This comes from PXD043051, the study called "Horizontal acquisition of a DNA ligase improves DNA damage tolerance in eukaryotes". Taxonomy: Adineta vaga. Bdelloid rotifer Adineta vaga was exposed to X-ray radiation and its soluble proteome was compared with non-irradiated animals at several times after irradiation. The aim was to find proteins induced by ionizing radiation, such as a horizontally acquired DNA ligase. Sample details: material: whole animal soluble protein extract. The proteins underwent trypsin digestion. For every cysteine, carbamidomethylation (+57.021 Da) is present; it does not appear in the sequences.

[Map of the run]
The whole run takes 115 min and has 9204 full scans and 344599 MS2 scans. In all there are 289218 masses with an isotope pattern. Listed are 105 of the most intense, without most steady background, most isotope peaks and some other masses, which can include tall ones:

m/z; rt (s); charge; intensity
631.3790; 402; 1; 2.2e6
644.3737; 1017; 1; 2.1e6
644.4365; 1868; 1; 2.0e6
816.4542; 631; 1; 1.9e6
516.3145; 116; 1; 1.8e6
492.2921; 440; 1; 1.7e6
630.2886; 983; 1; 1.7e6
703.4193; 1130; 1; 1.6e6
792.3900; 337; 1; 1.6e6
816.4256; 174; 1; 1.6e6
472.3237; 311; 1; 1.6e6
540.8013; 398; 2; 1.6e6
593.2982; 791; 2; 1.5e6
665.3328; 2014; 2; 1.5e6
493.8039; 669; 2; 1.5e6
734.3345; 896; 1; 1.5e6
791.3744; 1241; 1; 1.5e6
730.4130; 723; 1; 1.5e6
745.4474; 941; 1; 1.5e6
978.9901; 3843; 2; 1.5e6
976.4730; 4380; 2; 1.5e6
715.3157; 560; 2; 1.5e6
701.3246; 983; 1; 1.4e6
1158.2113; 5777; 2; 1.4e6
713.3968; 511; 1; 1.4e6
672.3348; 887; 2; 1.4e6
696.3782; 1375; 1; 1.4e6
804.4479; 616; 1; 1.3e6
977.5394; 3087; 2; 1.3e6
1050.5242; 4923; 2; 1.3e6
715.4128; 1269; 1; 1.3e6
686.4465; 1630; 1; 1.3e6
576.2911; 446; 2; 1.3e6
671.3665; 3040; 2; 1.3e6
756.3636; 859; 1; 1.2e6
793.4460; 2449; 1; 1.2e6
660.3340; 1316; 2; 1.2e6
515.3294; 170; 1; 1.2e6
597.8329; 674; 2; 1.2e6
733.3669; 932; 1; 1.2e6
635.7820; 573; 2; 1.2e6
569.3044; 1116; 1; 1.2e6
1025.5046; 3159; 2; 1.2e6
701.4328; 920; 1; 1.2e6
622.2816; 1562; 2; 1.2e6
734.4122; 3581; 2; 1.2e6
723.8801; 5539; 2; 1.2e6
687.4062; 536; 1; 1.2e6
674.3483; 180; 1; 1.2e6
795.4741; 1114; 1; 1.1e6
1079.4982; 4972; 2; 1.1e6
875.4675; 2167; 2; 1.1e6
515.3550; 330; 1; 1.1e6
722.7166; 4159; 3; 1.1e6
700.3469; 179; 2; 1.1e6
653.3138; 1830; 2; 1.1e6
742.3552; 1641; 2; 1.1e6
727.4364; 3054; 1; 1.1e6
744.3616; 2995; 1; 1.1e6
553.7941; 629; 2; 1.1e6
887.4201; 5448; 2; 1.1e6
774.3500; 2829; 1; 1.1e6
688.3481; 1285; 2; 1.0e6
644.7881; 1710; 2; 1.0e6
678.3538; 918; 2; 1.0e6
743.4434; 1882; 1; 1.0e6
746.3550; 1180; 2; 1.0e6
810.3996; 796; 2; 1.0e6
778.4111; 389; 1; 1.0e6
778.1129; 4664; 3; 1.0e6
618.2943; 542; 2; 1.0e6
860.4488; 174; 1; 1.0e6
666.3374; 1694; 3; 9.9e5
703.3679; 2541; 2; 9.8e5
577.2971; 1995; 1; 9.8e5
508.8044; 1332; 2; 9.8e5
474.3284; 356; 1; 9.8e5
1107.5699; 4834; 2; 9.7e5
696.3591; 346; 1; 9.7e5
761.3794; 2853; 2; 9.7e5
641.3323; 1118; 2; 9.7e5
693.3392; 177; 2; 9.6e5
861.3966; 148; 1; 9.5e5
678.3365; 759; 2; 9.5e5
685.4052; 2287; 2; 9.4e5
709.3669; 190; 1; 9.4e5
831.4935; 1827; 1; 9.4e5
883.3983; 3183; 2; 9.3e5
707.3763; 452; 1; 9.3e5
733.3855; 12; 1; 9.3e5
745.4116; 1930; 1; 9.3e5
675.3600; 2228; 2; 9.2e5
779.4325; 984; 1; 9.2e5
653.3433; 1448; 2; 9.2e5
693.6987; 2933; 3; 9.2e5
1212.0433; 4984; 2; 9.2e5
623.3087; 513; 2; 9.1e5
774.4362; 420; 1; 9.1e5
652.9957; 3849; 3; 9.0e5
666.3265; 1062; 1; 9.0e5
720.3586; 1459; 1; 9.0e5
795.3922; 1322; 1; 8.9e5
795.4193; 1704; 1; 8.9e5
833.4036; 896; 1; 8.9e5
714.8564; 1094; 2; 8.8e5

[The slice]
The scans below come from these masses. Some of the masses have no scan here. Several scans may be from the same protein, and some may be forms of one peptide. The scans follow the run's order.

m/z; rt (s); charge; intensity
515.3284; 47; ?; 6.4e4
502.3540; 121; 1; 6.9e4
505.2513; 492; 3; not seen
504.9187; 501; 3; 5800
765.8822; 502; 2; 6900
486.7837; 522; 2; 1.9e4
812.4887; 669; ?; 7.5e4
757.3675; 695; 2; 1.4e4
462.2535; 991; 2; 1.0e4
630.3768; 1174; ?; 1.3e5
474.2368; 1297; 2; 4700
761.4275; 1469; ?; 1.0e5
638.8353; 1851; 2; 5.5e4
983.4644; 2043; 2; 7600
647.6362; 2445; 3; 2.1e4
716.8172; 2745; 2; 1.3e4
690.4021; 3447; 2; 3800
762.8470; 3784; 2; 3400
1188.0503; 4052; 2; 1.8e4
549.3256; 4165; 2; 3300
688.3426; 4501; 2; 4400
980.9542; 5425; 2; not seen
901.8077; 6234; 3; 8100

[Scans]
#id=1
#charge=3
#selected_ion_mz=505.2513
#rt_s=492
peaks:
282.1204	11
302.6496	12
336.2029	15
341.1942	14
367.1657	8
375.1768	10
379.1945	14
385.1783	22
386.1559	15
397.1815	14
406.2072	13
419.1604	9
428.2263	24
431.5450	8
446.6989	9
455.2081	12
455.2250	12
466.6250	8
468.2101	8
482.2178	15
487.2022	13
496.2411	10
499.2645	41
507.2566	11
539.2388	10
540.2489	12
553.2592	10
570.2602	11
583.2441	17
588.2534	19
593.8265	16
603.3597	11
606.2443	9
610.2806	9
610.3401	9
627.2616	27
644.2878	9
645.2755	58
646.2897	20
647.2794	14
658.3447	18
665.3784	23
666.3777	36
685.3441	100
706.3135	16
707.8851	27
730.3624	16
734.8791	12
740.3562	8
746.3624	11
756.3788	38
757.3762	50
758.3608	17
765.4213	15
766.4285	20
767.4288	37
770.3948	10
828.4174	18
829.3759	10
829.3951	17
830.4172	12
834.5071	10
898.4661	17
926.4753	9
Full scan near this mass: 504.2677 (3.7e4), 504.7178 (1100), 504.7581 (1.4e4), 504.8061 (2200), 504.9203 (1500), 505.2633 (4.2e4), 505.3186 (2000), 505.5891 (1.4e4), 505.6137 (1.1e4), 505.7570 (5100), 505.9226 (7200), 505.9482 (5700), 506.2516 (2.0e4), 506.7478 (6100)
Best hit: (pyro)-QHHTTGLAWASHGK, 99%
Peak assignments: 341.1942 [y3]; 428.2263 [y4]; 499.2645 [y5]; 685.3441 [y6]; 756.3788 [y7]; 926.4753 [y9]; 386.1559 [b3]; 487.2022 [b4]; 588.2534 [b5]; 645.2755 [b6]; 758.3608 [b7]; 829.3951 [b8]; 627.2616 [b6-H2O]; 740.3562 [b7-H2O]; 730.3624 [a7]; 282.1204 [internal-SHG]; 397.1815 [internal-HTTG]; 482.2178 [internal-WASH]

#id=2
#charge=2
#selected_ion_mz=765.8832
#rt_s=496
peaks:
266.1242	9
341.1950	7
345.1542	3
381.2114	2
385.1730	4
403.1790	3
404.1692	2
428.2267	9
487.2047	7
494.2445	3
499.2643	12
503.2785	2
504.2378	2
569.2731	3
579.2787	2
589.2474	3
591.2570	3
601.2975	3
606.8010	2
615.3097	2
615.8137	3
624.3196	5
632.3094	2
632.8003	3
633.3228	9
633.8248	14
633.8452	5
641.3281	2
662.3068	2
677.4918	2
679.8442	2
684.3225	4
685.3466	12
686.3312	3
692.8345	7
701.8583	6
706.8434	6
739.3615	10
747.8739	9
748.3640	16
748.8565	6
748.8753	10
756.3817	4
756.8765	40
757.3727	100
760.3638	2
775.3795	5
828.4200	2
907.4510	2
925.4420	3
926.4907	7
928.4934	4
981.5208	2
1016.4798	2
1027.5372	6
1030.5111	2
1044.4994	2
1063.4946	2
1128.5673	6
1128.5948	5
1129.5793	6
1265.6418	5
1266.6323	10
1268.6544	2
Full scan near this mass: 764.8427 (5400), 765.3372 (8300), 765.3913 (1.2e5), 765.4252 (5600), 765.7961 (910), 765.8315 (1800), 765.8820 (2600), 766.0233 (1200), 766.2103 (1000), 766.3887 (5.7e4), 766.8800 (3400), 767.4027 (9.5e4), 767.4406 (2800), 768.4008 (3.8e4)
Against scan 1, the neutral mass is about 17.02 Da heavier. Shared peaks include scan 1's y3, y4, y5, y6, y7 and y9. Shifted by that mass: scan 1's b3 to 403.1790, b6 to 662.3068, b7 to 775.3795.
Best hit: QHHTTGLAWASHGK, 99%
Peak assignments: 341.1950 [y3]; 428.2267 [y4]; 499.2643 [y5]; 685.3466 [y6]; 756.3817 [y7]; 926.4907 [y9]; 1027.5372 [y10]; 1128.5673 [y11]; 1265.6418 [y12]; 633.3228 [y12^2]; 701.8583 [y13^2]; 266.1242 [b2]; 403.1790 [b3]; 504.2378 [b4]; 662.3068 [b6]; 775.3795 [b7]; 692.8345 [b13^2]; 739.3615 [y7-NH3]; 624.3196 [y12-H2O^2]; 385.1730 [b3-H2O]; 487.2047 [b4-NH3]; 828.4200 [b8-H2O]; 684.3225 [b13-NH3^2]; 756.8765 [parent-H2O^2]; 757.3727 [parent-NH3^2]; 345.1542 [internal-WAS]; 1129.5793 [y11 iso1]

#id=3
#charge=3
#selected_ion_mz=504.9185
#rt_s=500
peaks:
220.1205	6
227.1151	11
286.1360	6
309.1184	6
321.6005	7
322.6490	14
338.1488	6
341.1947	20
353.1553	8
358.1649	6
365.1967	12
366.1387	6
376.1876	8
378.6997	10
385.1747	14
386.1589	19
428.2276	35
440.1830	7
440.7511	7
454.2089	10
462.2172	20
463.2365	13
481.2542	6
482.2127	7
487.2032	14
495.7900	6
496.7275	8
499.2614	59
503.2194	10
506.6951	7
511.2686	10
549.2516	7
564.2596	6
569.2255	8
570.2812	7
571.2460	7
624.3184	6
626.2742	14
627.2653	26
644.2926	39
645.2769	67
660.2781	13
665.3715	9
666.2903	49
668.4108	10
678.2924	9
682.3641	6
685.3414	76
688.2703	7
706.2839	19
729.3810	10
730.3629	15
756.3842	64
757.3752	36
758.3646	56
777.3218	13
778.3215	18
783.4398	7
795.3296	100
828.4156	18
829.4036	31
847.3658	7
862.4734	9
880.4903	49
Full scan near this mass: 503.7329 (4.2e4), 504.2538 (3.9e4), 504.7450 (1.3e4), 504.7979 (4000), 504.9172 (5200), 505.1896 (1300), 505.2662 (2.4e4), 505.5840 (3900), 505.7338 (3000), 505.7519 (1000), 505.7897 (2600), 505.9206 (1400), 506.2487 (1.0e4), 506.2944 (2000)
Compared with scan 2, this peptide measures about 18.02 Da lighter. The peaks in common include scan 2's y3, y4, y5, y6 and y7. Shifted by that mass, divided by the ion's charge: that scan's b6 to 644.2926, b7 to 757.3752, y12^2 to 624.3184.
Best hit: QHHTT(-h2o)GLAWASHGK, 70%; alternatively QHHT(-h2o)TGLAWASHGK, 20%
Peak assignments (best match): 341.1947 [y3]; 428.2276 [y4]; 499.2614 [y5]; 685.3414 [y6]; 756.3842 [y7]; 378.6997 [y7^2]; 624.3184 [y12^2]; 644.2926 [b6]; 322.6490 [b6^2]; 757.3752 [b7]; 828.4156 [b8]; 481.2542 [y5-H2O]; 385.1747 [b3-H2O]; 386.1589 [b3-NH3]; 487.2032 [b4-NH3]; 626.2742 [b6-H2O]; 627.2653 [b6-NH3]; 729.3810 [a7]; 353.1553 [internal-ASHG]

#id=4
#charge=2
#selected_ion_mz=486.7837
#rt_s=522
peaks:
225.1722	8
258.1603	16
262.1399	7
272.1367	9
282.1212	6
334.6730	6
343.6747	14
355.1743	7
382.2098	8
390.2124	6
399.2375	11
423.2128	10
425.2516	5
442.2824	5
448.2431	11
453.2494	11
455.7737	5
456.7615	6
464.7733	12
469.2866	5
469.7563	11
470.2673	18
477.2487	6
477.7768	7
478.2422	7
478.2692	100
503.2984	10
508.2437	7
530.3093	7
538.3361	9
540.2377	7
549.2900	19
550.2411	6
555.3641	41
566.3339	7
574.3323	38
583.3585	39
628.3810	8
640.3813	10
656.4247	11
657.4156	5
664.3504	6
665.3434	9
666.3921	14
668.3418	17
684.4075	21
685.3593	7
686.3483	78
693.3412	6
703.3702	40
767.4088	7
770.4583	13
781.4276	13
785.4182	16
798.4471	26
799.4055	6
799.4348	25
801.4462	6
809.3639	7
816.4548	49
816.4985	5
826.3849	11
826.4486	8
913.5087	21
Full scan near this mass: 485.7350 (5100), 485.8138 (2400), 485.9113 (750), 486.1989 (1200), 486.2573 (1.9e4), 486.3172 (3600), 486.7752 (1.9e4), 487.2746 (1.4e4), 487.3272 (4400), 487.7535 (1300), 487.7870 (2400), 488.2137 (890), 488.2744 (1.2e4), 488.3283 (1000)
Best hit: RLEAITNR, 99%
Peak assignments: 390.2124 [y3]; 503.2984 [y4]; 574.3323 [y5]; 703.3702 [y6]; 816.4548 [y7]; 399.2375 [b3]; 470.2673 [b4]; 583.3585 [b5]; 684.4075 [b6]; 798.4471 [b7]; 272.1367 [y2-NH3]; 685.3593 [y6-H2O]; 686.3483 [y6-NH3]; 343.6747 [y6-NH3^2]; 799.4348 [y7-NH3]; 382.2098 [b3-NH3]; 453.2494 [b4-NH3]; 566.3339 [b5-NH3]; 666.3921 [b6-H2O]; 781.4276 [b7-NH3]; 555.3641 [a5]; 770.4583 [a7]; 477.7768 [parent-H2O^2]; 478.2692 [parent-NH3^2]
Likely interfering peptide: WVHTSVDK, 2+, precursor 486.25. Ions: 262.1399 [y2]; 423.2128 [b3]; 448.2431 [y4]; 549.2900 [y5]; 785.4182 [y7]

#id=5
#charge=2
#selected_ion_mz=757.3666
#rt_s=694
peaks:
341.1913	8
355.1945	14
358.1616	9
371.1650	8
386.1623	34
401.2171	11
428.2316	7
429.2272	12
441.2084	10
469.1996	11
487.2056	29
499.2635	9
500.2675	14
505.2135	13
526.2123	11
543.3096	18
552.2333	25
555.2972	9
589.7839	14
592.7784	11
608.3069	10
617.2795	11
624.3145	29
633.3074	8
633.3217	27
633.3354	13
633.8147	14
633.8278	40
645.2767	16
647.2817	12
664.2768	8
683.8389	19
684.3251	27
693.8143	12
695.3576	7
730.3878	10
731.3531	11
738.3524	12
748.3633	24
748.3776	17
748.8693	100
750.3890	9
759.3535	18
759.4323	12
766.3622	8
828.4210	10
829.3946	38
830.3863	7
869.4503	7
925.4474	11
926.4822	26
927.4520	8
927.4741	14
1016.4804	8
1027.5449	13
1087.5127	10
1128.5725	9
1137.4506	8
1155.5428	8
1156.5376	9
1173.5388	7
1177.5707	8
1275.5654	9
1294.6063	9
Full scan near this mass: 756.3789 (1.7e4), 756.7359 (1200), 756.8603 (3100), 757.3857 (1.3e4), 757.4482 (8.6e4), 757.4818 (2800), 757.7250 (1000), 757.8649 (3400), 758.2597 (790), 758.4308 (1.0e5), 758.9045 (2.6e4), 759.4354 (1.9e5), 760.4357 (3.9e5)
Same neutral mass as scan 1, at another charge, but 3 min later. Shared peaks include scan 1's b3, b4, b6, b8, y3, y4, y5 and y9.
Best hit: (pyro)-QHHTTGLAWASHGK, 99%
Peak assignments: 341.1913 [y3]; 428.2316 [y4]; 499.2635 [y5]; 869.4503 [y8]; 926.4822 [y9]; 1027.5449 [y10]; 1128.5725 [y11]; 633.3217 [y12^2]; 386.1623 [b3]; 487.2056 [b4]; 645.2767 [b6]; 829.3946 [b8]; 1173.5388 [b11]; 684.3251 [b13^2]; 624.3145 [y12-H2O^2]; 469.1996 [b4-H2O]; 371.1650 [b7-NH3^2]; 1155.5428 [b11-H2O]; 1156.5376 [b11-NH3]; 647.2817 [b12-NH3^2]; 358.1616 [a3]; 617.2795 [a6]; 748.3633 [parent-H2O^2]; 748.8693 [parent-NH3^2]; 633.8278 [y12^2 iso1]

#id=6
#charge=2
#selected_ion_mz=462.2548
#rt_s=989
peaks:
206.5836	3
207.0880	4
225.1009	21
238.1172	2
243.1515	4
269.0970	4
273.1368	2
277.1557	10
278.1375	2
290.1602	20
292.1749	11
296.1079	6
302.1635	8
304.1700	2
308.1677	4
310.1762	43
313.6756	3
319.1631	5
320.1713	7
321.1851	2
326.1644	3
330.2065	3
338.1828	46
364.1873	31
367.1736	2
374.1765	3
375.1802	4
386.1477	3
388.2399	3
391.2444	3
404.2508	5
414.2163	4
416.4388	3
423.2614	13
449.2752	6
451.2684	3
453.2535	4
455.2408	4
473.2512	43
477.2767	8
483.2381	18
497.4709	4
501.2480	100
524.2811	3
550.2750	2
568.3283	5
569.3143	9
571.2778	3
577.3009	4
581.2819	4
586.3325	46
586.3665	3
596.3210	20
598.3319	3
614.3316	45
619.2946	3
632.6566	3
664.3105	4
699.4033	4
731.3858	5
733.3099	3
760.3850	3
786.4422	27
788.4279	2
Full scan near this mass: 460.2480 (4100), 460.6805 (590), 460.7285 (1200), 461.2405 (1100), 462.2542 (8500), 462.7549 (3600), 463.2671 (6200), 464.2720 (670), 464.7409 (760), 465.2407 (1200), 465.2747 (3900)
Best hit: HSIYIYK, 98%
Peak assignments: 310.1762 [y2]; 423.2614 [y3]; 586.3325 [y4]; 699.4033 [y5]; 786.4422 [y6]; 225.1009 [b2]; 338.1828 [b3]; 501.2480 [b4]; 614.3316 [b5]; 207.0880 [b2-H2O]; 320.1713 [b3-H2O]; 483.2381 [b4-H2O]; 596.3210 [b5-H2O]; 473.2512 [a4]; 453.2535 [parent-H2O^2]; 277.1557 [internal-IY]; 364.1873 [internal-SIY]

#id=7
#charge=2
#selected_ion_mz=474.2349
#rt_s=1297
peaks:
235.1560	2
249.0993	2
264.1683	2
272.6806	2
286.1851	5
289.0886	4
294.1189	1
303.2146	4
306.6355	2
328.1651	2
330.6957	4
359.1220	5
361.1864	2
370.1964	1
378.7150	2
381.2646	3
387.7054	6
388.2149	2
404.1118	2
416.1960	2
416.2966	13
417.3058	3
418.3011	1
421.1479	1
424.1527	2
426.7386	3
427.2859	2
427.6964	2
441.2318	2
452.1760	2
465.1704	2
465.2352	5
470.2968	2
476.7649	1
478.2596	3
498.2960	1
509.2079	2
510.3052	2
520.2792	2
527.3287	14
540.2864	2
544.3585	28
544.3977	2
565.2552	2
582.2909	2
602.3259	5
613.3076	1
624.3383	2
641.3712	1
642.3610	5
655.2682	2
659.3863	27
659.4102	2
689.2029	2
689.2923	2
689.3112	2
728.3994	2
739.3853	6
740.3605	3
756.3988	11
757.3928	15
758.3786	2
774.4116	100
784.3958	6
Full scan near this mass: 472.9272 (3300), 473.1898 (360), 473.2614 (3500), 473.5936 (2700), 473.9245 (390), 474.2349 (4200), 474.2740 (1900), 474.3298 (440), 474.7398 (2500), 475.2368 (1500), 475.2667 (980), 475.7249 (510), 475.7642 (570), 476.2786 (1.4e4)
Best hit: (ac)-MDDQLKR, 99%
Peak assignments: 303.2146 [y2]; 416.2966 [y3]; 544.3585 [y4]; 272.6806 [y4^2]; 659.3863 [y5]; 774.4116 [y6]; 387.7054 [y6^2]; 289.0886 [b2]; 404.1118 [b3]; 286.1851 [y2-NH3]; 527.3287 [y4-NH3]; 264.1683 [y4-NH3^2]; 641.3712 [y5-H2O]; 642.3610 [y5-NH3]; 756.3988 [y6-H2O]; 757.3928 [y6-NH3]; 465.2352 [parent-H2O^2]; 359.1220 [internal-DDQ]

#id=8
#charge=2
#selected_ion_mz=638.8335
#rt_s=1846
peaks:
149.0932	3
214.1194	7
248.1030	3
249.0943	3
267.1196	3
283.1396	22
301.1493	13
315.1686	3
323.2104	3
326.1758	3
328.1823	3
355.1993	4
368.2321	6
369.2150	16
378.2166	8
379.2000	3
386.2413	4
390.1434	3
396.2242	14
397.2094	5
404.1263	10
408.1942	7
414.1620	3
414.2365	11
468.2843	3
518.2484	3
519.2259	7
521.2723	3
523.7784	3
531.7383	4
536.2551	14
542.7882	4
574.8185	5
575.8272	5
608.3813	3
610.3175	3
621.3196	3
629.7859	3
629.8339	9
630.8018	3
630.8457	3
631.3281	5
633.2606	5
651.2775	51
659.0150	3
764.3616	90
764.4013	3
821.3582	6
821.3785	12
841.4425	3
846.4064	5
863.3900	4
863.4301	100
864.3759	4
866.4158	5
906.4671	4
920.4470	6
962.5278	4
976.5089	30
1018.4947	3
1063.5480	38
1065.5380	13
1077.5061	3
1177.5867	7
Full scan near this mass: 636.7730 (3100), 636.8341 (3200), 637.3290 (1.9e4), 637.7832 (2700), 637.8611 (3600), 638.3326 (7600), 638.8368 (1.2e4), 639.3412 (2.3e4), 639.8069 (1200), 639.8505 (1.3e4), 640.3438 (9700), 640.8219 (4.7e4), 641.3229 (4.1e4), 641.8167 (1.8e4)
Best hit: VNSIVLDQCTK, 99%
Peak assignments: 408.1942 [y3]; 536.2551 [y4]; 651.2775 [y5]; 764.3616 [y6]; 863.4301 [y7]; 976.5089 [y8]; 1063.5480 [y9]; 1177.5867 [y10]; 214.1194 [b2]; 301.1493 [b3]; 414.2365 [b4]; 518.2484 [y4-H2O]; 519.2259 [y4-NH3]; 633.2606 [y5-H2O]; 846.4064 [y7-NH3]; 283.1396 [b3-H2O]; 396.2242 [b4-H2O]; 397.2094 [b4-NH3]; 608.3813 [b6-H2O]; 386.2413 [a4]; 629.8339 [parent-H2O^2]; 315.1686 [internal-NSI]; 390.1434 [internal-QCT]; 404.1263 [internal-DQC]

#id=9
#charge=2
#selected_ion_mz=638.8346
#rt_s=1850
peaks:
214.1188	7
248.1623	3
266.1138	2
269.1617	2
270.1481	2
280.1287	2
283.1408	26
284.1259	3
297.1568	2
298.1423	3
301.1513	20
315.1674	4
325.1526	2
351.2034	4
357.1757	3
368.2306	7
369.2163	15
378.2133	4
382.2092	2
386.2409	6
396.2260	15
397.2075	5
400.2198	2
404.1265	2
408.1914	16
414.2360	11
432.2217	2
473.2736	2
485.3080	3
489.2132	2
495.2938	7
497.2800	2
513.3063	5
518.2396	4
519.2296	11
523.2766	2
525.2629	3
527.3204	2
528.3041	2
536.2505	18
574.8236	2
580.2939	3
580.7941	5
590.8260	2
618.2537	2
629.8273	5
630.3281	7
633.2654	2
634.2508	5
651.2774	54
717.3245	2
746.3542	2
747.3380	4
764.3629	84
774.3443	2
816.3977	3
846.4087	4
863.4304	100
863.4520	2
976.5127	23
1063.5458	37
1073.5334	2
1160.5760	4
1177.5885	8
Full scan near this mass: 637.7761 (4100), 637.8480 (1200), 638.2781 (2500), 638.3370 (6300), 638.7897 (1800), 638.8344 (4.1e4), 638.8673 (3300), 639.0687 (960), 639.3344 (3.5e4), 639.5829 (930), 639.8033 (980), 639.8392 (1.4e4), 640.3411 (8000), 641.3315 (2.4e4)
The same precursor as scan 8 and at about the same time. Recurring here: scan 8's y3, y4, y5, y6, y7, y8, y9 and y10.
Best hit: VNSIVLDQCTK, 99%
Peak assignments: 248.1623 [y2]; 408.1914 [y3]; 536.2505 [y4]; 651.2774 [y5]; 764.3629 [y6]; 863.4304 [y7]; 432.2217 [y7^2]; 976.5127 [y8]; 1063.5458 [y9]; 1177.5885 [y10]; 214.1188 [b2]; 301.1513 [b3]; 414.2360 [b4]; 513.3063 [b5]; 518.2396 [y4-H2O]; 519.2296 [y4-NH3]; 633.2654 [y5-H2O]; 634.2508 [y5-NH3]; 746.3542 [y6-H2O]; 747.3380 [y6-NH3]; 846.4087 [y7-NH3]; 523.2766 [y9-H2O^2]; 580.2939 [y10-H2O^2]; 283.1408 [b3-H2O]; 284.1259 [b3-NH3]; 396.2260 [b4-H2O]; 397.2075 [b4-NH3]; 495.2938 [b5-H2O]; 386.2409 [a4]; 485.3080 [a5]; 629.8273 [parent-H2O^2]; 297.1568 [internal-NSI-H2O]; 315.1674 [internal-NSI]; 357.1757 [internal-LDQ]; 404.1265 [internal-DQC]; 630.3281 [parent-H2O^2 iso1]

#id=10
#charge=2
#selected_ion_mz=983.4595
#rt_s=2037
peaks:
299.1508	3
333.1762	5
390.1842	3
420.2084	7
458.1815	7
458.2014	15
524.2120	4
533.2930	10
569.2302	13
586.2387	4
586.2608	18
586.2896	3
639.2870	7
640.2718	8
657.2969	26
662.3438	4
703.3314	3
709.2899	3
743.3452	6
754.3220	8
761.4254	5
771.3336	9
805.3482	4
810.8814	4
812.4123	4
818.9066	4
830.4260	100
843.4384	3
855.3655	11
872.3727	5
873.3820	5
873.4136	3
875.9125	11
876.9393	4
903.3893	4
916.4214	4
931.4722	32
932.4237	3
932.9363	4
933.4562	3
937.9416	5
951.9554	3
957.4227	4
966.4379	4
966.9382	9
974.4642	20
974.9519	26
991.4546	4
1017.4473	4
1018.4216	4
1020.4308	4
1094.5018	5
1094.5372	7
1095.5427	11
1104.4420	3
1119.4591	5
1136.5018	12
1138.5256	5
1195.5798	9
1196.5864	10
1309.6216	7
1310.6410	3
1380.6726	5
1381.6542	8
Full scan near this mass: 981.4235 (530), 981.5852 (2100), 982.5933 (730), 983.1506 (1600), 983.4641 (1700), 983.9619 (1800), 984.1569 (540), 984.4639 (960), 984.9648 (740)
Best hit: NTNQQANTYTPAELSDAK, 99%
Peak assignments: 333.1762 [y3]; 420.2084 [y4]; 533.2930 [y5]; 662.3438 [y6]; 830.4260 [y8]; 931.4722 [y9]; 1094.5372 [y10]; 1195.5798 [y11]; 1309.6216 [y12]; 1380.6726 [y13]; 818.9066 [y15^2]; 875.9125 [y16^2]; 458.2014 [b4]; 586.2608 [b5]; 657.2969 [b6]; 771.3336 [b7]; 872.3727 [b8]; 1136.5018 [b10]; 812.4123 [y8-H2O]; 569.2302 [b5-NH3]; 639.2870 [b6-H2O]; 640.2718 [b6-NH3]; 754.3220 [b7-NH3]; 855.3655 [b8-NH3]; 1017.4473 [b9-H2O]; 1018.4216 [b9-NH3]; 1119.4591 [b10-NH3]; 743.3452 [a7]; 974.4642 [parent-H2O^2]; 974.9519 [parent-NH3^2]; 873.3820 [b8 iso1]; 1196.5864 [y11 iso1]

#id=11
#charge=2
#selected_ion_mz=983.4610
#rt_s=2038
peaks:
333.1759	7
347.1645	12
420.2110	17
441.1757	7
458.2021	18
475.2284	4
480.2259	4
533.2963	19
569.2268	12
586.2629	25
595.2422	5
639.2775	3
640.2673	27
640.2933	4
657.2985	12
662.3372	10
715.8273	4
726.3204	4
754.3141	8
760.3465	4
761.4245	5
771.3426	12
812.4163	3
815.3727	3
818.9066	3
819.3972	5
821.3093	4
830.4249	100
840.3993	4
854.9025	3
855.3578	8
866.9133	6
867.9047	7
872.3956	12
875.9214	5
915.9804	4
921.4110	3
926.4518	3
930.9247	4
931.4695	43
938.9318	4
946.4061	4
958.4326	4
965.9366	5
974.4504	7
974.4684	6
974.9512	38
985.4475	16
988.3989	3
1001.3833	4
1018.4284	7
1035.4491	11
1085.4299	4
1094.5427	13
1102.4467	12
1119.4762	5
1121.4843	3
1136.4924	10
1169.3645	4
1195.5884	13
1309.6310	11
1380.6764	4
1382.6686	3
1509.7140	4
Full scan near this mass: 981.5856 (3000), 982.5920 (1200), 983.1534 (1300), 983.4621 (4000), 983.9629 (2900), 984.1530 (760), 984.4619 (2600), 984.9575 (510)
The same precursor as scan 10 and at about the same time. The peaks in common include that scan's y8, y9, y10, y11, y12, y13, y15^2 and y16^2.
Best hit: NTNQQANTYTPAELSDAK, 99%
Peak assignments: 333.1759 [y3]; 420.2110 [y4]; 533.2963 [y5]; 662.3372 [y6]; 830.4249 [y8]; 931.4695 [y9]; 1094.5427 [y10]; 1195.5884 [y11]; 1309.6310 [y12]; 1380.6764 [y13]; 818.9066 [y15^2]; 875.9214 [y16^2]; 926.4518 [y17^2]; 458.2021 [b4]; 586.2629 [b5]; 657.2985 [b6]; 771.3426 [b7]; 872.3956 [b8]; 1035.4491 [b9]; 1136.4924 [b10]; 812.4163 [y8-H2O]; 866.9133 [y16-H2O^2]; 441.1757 [b4-NH3]; 569.2268 [b5-NH3]; 639.2775 [b6-H2O]; 640.2673 [b6-NH3]; 754.3141 [b7-NH3]; 855.3578 [b8-NH3]; 1018.4284 [b9-NH3]; 1119.4762 [b10-NH3]; 974.4504 [parent-H2O^2]; 974.9512 [parent-NH3^2]

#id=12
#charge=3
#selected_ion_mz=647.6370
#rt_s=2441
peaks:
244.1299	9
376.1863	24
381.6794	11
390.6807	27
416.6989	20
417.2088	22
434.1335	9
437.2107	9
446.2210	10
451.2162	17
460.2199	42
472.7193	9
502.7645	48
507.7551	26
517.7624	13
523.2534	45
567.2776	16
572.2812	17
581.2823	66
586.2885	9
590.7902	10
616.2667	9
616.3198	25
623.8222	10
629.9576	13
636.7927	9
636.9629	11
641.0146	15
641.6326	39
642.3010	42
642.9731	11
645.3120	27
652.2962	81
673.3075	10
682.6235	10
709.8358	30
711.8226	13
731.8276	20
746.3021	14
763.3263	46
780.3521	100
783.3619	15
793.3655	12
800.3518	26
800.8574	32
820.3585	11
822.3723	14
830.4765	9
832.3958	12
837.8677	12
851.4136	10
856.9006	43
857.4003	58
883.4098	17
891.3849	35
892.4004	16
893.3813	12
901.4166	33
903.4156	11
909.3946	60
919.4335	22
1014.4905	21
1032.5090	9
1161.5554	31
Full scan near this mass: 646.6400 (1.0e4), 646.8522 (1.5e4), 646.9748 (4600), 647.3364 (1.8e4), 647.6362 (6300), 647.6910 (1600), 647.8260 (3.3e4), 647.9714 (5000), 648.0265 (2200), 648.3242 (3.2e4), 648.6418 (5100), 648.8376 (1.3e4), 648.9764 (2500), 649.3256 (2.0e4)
Best hit: DIIHHESSLEQEFNDK, 99%
Peak assignments: 376.1863 [y3]; 523.2534 [y4]; 652.2962 [y5]; 780.3521 [y6]; 390.6807 [y6^2]; 909.3946 [y7]; 731.8276 [y12^2]; 800.3518 [y13^2]; 856.9006 [y14^2]; 616.3198 [b5]; 832.3958 [b7]; 416.6989 [b7^2]; 919.4335 [b8]; 460.2199 [b8^2]; 1032.5090 [b9]; 1161.5554 [b10]; 581.2823 [b10^2]; 645.3120 [b11^2]; 709.8358 [b12^2]; 783.3619 [b13^2]; 244.1299 [y2-H2O]; 763.3263 [y6-NH3]; 381.6794 [y6-H2O^2]; 891.3849 [y7-H2O]; 901.4166 [b8-H2O]; 451.2162 [b8-H2O^2]; 1014.4905 [b9-H2O]; 507.7551 [b9-H2O^2]; 572.2812 [b10-H2O^2]; 636.7927 [b11-NH3^2]; 641.6326 [parent-H2O^3]; 800.8574 [y13^2 iso1]; 857.4003 [y14^2 iso1]

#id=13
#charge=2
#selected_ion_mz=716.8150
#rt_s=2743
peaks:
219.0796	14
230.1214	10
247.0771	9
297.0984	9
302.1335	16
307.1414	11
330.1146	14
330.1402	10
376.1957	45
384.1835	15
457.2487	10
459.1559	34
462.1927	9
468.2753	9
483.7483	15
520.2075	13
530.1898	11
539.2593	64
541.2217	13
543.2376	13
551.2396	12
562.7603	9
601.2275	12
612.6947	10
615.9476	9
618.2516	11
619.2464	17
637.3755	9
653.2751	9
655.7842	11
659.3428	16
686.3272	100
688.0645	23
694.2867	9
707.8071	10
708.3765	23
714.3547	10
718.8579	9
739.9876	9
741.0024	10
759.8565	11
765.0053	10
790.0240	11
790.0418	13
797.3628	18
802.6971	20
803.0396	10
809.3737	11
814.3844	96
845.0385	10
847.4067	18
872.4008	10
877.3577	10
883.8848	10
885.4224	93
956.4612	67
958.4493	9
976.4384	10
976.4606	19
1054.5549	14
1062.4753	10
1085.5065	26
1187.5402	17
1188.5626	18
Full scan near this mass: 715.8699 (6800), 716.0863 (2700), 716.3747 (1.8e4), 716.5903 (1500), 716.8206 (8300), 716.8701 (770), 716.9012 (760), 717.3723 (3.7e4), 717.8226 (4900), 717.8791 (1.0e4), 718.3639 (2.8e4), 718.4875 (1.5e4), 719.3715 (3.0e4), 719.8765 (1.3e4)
Best hit: DMTEAAQFYSNR, 99%
Peak assignments: 376.1957 [y3]; 539.2593 [y4]; 686.3272 [y5]; 814.3844 [y6]; 885.4224 [y7]; 956.4612 [y8]; 1085.5065 [y9]; 247.0771 [b2]; 619.2464 [b6]; 797.3628 [y6-NH3]; 330.1146 [b3-H2O]; 459.1559 [b4-H2O]; 530.1898 [b5-H2O]; 601.2275 [b6-H2O]; 219.0796 [a2]; 707.8071 [parent-H2O^2]; 302.1335 [internal-TEA]

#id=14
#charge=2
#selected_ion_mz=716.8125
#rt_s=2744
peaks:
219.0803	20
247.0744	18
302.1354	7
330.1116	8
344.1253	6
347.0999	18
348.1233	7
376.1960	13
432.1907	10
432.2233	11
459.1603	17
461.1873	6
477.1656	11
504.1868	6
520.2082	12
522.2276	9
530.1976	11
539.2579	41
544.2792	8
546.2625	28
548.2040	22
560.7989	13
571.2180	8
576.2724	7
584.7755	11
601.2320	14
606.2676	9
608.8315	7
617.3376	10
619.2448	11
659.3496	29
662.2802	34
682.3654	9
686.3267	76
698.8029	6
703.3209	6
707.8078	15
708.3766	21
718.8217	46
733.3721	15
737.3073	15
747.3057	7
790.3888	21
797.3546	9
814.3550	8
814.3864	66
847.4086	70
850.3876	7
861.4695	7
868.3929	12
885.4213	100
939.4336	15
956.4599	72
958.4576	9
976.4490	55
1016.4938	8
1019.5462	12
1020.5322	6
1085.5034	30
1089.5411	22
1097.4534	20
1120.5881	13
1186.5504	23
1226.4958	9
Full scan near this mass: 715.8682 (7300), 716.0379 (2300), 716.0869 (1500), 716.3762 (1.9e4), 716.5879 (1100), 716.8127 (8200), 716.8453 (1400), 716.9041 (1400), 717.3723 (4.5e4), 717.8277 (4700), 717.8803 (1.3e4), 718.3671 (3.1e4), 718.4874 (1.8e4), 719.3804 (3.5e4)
The same precursor as scan 13 and at about the same time. Shared peaks include scan 13's b6, y3, y4, y5, y6, y7, y8 and y9.
Best hit: DMTEAAQFYSNR, 99%
Peak assignments: 376.1960 [y3]; 539.2579 [y4]; 686.3267 [y5]; 814.3864 [y6]; 885.4213 [y7]; 956.4599 [y8]; 1085.5034 [y9]; 1186.5504 [y10]; 247.0744 [b2]; 348.1233 [b3]; 477.1656 [b4]; 548.2040 [b5]; 619.2448 [b6]; 747.3057 [b7]; 522.2276 [y4-NH3]; 797.3546 [y6-NH3]; 868.3929 [y7-NH3]; 939.4336 [y8-NH3]; 584.7755 [y10-H2O^2]; 330.1116 [b3-H2O]; 459.1603 [b4-H2O]; 530.1976 [b5-H2O]; 601.2320 [b6-H2O]; 219.0803 [a2]; 520.2082 [a5]; 707.8078 [parent-H2O^2]; 302.1354 [internal-TEA]

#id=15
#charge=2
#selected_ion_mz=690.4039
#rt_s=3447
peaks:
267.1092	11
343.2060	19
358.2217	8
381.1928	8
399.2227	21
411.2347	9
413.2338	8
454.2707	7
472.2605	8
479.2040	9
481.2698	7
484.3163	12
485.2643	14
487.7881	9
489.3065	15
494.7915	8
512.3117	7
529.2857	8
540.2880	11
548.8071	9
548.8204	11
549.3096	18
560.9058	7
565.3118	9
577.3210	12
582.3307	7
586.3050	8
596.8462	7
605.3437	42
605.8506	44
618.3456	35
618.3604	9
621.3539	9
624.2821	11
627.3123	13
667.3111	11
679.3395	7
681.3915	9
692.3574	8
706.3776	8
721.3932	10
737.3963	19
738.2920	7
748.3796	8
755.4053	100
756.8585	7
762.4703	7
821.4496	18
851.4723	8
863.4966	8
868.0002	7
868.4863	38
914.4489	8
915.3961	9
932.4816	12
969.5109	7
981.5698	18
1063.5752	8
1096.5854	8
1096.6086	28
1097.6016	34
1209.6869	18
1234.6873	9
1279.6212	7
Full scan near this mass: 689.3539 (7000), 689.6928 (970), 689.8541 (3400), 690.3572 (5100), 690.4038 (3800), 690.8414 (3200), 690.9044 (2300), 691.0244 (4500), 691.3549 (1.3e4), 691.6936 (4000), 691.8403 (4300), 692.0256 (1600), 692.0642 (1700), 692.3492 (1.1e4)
Best hit: AVLDLLHEQTLK, 99%
Peak assignments: 489.3065 [y4]; 618.3456 [y5]; 755.4053 [y6]; 868.4863 [y7]; 981.5698 [y8]; 1096.6086 [y9]; 548.8071 [y9^2]; 1209.6869 [y10]; 605.3437 [y10^2]; 399.2227 [b4]; 512.3117 [b5]; 737.3963 [y6-H2O]; 851.4723 [y7-NH3]; 540.2880 [y9-NH3^2]; 484.3163 [a5]; 681.3915 [parent-H2O^2]; 267.1092 [internal-HE]; 605.8506 [y10^2 iso1]

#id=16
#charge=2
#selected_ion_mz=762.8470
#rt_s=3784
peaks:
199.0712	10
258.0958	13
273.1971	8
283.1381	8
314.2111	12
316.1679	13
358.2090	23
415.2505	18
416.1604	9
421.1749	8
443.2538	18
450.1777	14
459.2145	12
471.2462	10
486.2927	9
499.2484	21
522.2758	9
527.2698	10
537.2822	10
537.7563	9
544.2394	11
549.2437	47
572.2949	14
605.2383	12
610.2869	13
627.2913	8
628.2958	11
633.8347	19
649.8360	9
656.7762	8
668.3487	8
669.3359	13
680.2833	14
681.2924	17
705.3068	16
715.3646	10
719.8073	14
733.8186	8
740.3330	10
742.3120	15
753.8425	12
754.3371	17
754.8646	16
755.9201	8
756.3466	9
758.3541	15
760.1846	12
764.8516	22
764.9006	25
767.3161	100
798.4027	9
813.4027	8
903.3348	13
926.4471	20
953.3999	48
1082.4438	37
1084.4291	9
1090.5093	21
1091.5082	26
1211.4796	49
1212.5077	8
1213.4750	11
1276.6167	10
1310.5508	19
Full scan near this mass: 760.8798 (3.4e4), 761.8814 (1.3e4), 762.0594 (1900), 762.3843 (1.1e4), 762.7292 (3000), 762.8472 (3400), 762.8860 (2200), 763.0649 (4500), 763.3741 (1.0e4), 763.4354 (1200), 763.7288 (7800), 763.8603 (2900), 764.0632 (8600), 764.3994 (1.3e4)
Best hit: TLVEEWSMVCDR, 99%
Peak assignments: 450.1777 [y3]; 549.2437 [y4]; 680.2833 [y5]; 767.3161 [y6]; 953.3999 [y7]; 1082.4438 [y8]; 1211.4796 [y9]; 1310.5508 [y10]; 314.2111 [b3]; 443.2538 [b4]; 572.2949 [b5]; 753.8425 [parent-H2O^2]; 754.3371 [parent-NH3^2]; 471.2462 [internal-LVEE]; 544.2394 [internal-VEEW]

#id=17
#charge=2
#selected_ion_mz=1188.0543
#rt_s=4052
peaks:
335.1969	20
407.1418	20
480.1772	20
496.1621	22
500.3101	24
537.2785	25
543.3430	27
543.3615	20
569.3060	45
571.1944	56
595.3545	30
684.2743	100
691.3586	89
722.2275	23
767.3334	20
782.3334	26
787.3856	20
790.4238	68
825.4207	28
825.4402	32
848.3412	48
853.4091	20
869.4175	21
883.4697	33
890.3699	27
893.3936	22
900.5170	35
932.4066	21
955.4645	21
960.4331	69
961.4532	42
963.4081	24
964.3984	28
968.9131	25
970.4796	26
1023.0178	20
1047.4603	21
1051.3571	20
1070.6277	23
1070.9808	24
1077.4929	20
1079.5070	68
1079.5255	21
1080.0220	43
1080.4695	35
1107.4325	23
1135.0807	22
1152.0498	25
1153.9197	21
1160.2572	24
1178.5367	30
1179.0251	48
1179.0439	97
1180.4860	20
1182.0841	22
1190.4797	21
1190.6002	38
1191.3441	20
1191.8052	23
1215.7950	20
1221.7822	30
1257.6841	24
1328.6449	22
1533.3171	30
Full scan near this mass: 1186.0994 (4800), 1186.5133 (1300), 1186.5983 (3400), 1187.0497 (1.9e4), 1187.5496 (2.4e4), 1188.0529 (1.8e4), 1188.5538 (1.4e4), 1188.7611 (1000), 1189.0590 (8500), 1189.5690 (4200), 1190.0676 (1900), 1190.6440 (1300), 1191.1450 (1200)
Best hit: TDGCHIYLSTSSLDTEFITSK, 90%
Peak assignments: 335.1969 [y3]; 595.3545 [y5]; 825.4402 [y7]; 1328.6449 [y12]; 1080.0220 [y19^2]; 571.1944 [b5]; 684.2743 [b6]; 960.4331 [b8]; 1047.4603 [b9]; 1179.0439 [parent-H2O^2]

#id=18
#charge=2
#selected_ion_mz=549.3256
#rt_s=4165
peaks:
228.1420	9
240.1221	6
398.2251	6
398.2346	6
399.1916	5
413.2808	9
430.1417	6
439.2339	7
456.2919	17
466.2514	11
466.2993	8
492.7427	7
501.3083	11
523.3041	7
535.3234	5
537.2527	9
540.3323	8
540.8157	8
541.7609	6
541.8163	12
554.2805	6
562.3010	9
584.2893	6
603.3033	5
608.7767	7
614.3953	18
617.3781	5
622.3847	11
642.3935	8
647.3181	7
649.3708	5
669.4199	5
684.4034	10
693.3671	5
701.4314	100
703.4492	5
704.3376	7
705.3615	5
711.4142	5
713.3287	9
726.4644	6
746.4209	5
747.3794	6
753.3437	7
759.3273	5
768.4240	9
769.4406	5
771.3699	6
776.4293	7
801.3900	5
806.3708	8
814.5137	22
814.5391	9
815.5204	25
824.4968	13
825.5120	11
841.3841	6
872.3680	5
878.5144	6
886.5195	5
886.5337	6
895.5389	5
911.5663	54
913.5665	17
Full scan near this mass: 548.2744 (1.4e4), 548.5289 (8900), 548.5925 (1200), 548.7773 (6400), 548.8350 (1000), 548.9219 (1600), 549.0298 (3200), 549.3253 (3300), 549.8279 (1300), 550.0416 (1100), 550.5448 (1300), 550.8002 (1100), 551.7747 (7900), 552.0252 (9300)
Best hit: WPISLVINR, 90%
Peak assignments: 501.3083 [y4]; 614.3953 [y5]; 701.4314 [y6]; 814.5137 [y7]; 911.5663 [y8]; 456.2919 [y8^2]; 684.4034 [y6-NH3]; 466.2514 [b4-H2O]; 540.3323 [parent-H2O^2]; 540.8157 [parent-NH3^2]

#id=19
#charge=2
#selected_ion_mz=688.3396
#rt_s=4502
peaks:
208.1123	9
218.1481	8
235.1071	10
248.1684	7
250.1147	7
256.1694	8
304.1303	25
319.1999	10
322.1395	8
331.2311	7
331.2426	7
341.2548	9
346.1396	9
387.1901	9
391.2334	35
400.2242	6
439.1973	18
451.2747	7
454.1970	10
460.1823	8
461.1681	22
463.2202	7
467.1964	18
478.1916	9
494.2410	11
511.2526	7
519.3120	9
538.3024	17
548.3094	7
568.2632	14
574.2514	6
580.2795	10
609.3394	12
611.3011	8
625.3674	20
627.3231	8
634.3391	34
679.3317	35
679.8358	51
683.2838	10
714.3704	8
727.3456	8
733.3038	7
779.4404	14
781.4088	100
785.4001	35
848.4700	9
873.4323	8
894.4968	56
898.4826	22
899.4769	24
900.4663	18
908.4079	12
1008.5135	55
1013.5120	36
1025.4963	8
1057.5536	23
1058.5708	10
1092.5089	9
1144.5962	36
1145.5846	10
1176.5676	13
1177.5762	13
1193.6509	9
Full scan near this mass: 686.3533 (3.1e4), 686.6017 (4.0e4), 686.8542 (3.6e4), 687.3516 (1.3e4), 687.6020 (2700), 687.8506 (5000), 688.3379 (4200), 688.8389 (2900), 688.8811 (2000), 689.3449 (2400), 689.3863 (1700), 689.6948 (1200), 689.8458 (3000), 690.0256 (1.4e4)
Best hit: QAYDICFFLAK, 99%
Peak assignments: 218.1481 [y2]; 331.2311 [y3]; 625.3674 [y5]; 785.4001 [y6]; 898.4826 [y7]; 1013.5120 [y8]; 1176.5676 [y9]; 478.1916 [b4]; 580.2795 [y9-NH3^2]; 346.1396 [b3-NH3]; 460.1823 [b4-H2O]; 461.1681 [b4-NH3]; 574.2514 [b5-NH3]; 733.3038 [b6-H2O]; 679.3317 [parent-H2O^2]; 463.2202 [internal-AYDI]; 679.8358 [parent-H2O^2 iso1]; 1177.5762 [y9 iso1]

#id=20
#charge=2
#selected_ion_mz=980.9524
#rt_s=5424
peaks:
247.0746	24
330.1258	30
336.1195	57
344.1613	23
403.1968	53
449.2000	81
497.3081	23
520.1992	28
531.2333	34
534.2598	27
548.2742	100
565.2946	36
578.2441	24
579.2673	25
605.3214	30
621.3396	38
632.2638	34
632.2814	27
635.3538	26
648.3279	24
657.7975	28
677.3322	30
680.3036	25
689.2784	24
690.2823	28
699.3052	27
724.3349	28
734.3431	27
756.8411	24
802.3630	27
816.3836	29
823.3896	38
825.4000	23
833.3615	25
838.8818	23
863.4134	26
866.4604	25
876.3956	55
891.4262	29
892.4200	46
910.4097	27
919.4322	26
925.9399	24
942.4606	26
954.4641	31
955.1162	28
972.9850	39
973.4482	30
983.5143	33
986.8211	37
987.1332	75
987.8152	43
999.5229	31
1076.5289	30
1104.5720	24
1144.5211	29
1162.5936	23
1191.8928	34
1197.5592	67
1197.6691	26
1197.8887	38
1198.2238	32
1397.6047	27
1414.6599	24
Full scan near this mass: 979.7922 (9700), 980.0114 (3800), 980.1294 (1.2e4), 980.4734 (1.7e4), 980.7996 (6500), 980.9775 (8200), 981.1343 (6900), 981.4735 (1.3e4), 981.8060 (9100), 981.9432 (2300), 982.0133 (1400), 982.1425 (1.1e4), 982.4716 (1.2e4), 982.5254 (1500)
Best hit: GDYIVQFMDSAEDELTK, 90%
Peak assignments: 605.3214 [y5]; 734.3431 [y6]; 892.4200 [y8]; 756.8411 [y13^2]; 336.1195 [b3]; 449.2000 [b4]; 548.2742 [b5]; 823.3896 [b7]

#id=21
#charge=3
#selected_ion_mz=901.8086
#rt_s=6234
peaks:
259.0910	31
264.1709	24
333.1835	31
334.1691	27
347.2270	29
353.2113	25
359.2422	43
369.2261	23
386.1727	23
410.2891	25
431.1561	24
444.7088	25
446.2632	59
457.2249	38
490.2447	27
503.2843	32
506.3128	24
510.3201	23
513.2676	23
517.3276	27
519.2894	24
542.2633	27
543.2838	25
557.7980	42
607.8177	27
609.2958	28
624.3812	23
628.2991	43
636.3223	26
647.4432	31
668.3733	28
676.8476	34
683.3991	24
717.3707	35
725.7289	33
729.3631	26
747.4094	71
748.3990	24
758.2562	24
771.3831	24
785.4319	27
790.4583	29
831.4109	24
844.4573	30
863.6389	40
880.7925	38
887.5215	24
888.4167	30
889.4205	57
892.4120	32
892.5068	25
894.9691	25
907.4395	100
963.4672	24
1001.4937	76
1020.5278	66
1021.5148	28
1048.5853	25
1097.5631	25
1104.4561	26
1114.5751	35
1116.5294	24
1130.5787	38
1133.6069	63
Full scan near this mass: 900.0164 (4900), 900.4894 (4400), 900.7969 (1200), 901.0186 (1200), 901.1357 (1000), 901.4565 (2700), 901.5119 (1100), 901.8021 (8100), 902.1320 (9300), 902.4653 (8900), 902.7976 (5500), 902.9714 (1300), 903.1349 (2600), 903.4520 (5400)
Best hit: LSVMEQEAIIVEDLLLCMLGIEGK, 90%
Peak assignments: 333.1835 [y3]; 446.2632 [y4]; 503.2843 [y5]; 747.4094 [y7]; 907.4395 [y8]; 1020.5278 [y9]; 1133.6069 [y10]; 888.4167 [b8]; 1001.4937 [b9]; 1114.5751 [b10]; 889.4205 [y8-H2O]; 542.2633 [b5-H2O]; 1097.5631 [b10-NH3]

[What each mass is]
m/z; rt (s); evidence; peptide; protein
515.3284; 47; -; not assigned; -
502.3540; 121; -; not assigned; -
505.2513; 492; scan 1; (pyro)-QHHTTGLAWASHGK; Adenylyl cyclase-associated protein (A0A813RNM0)
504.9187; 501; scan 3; QHHTT(-h2o)GLAWASHGK (site uncertain); Adenylyl cyclase-associated protein (A0A813RNM0)
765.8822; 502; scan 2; QHHTTGLAWASHGK; Adenylyl cyclase-associated protein (A0A813RNM0)
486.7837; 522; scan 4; RLEAITNR; Adenylyl cyclase-associated protein (A0A813RNM0)
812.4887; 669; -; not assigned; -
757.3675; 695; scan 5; (pyro)-QHHTTGLAWASHGK; Adenylyl cyclase-associated protein (A0A813RNM0)
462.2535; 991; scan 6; HSIYIYK; Adenylyl cyclase-associated protein (A0A813RNM0)
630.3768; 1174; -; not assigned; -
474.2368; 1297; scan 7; (ac)-MDDQLKR; Adenylyl cyclase-associated protein (A0A813RNM0)
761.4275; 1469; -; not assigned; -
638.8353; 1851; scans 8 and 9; VNSIVLDQCTK; Adenylyl cyclase-associated protein (A0A813RNM0)
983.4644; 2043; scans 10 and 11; NTNQQANTYTPAELSDAK; Gamma-tubulin complex component 2 (A0A813YQ33)
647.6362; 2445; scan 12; DIIHHESSLEQEFNDK; Gamma-tubulin complex component 2 (A0A813YQ33)
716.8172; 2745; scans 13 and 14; DMTEAAQFYSNR; Adenylyl cyclase-associated protein (A0A813RNM0)
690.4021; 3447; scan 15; AVLDLLHEQTLK; Gamma-tubulin complex component 2 (A0A813YQ33)
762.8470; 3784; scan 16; TLVEEWSMVCDR; Adenylyl cyclase-associated protein (A0A813RNM0)
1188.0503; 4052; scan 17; TDGCHIYLSTSSLDTEFITSK; Adenylyl cyclase-associated protein (A0A813RNM0)
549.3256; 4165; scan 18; WPISLVINR; Gamma-tubulin complex component 2 (A0A813YQ33)
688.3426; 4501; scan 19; QAYDICFFLAK; Gamma-tubulin complex component 2 (A0A813YQ33)
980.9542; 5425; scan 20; GDYIVQFMDSAEDELTK; Gamma-tubulin complex component 2 (A0A813YQ33)
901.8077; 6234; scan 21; LSVMEQEAIIVEDLLLCMLGIEGK; Gamma-tubulin complex component 2 (A0A813YQ33)

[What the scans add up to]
- Scans 1, 2, 3, 4, 5, 6, 7, 8, 9, 13, 14, 16 and 17: 8 peptides of Adenylyl cyclase-associated protein (EDS130_LOCUS3959, A0A813RNM0, Adineta ricciae). These scans cover residues 1-14, 162-173, 205-218, 383-389, 401-411, 447-467 and 624-635 of its 1080 residues.
- Scans 10, 11, 12, 15, 18, 19, 20 and 21: 7 peptides of Gamma-tubulin complex component 2 (JYZ213_LOCUS9828, A0A813YQ33, Adineta steineri). These scans cover residues 40-57, 218-241, 365-376, 382-392, 425-440, 558-574 and 725-733 of its 1255 residues.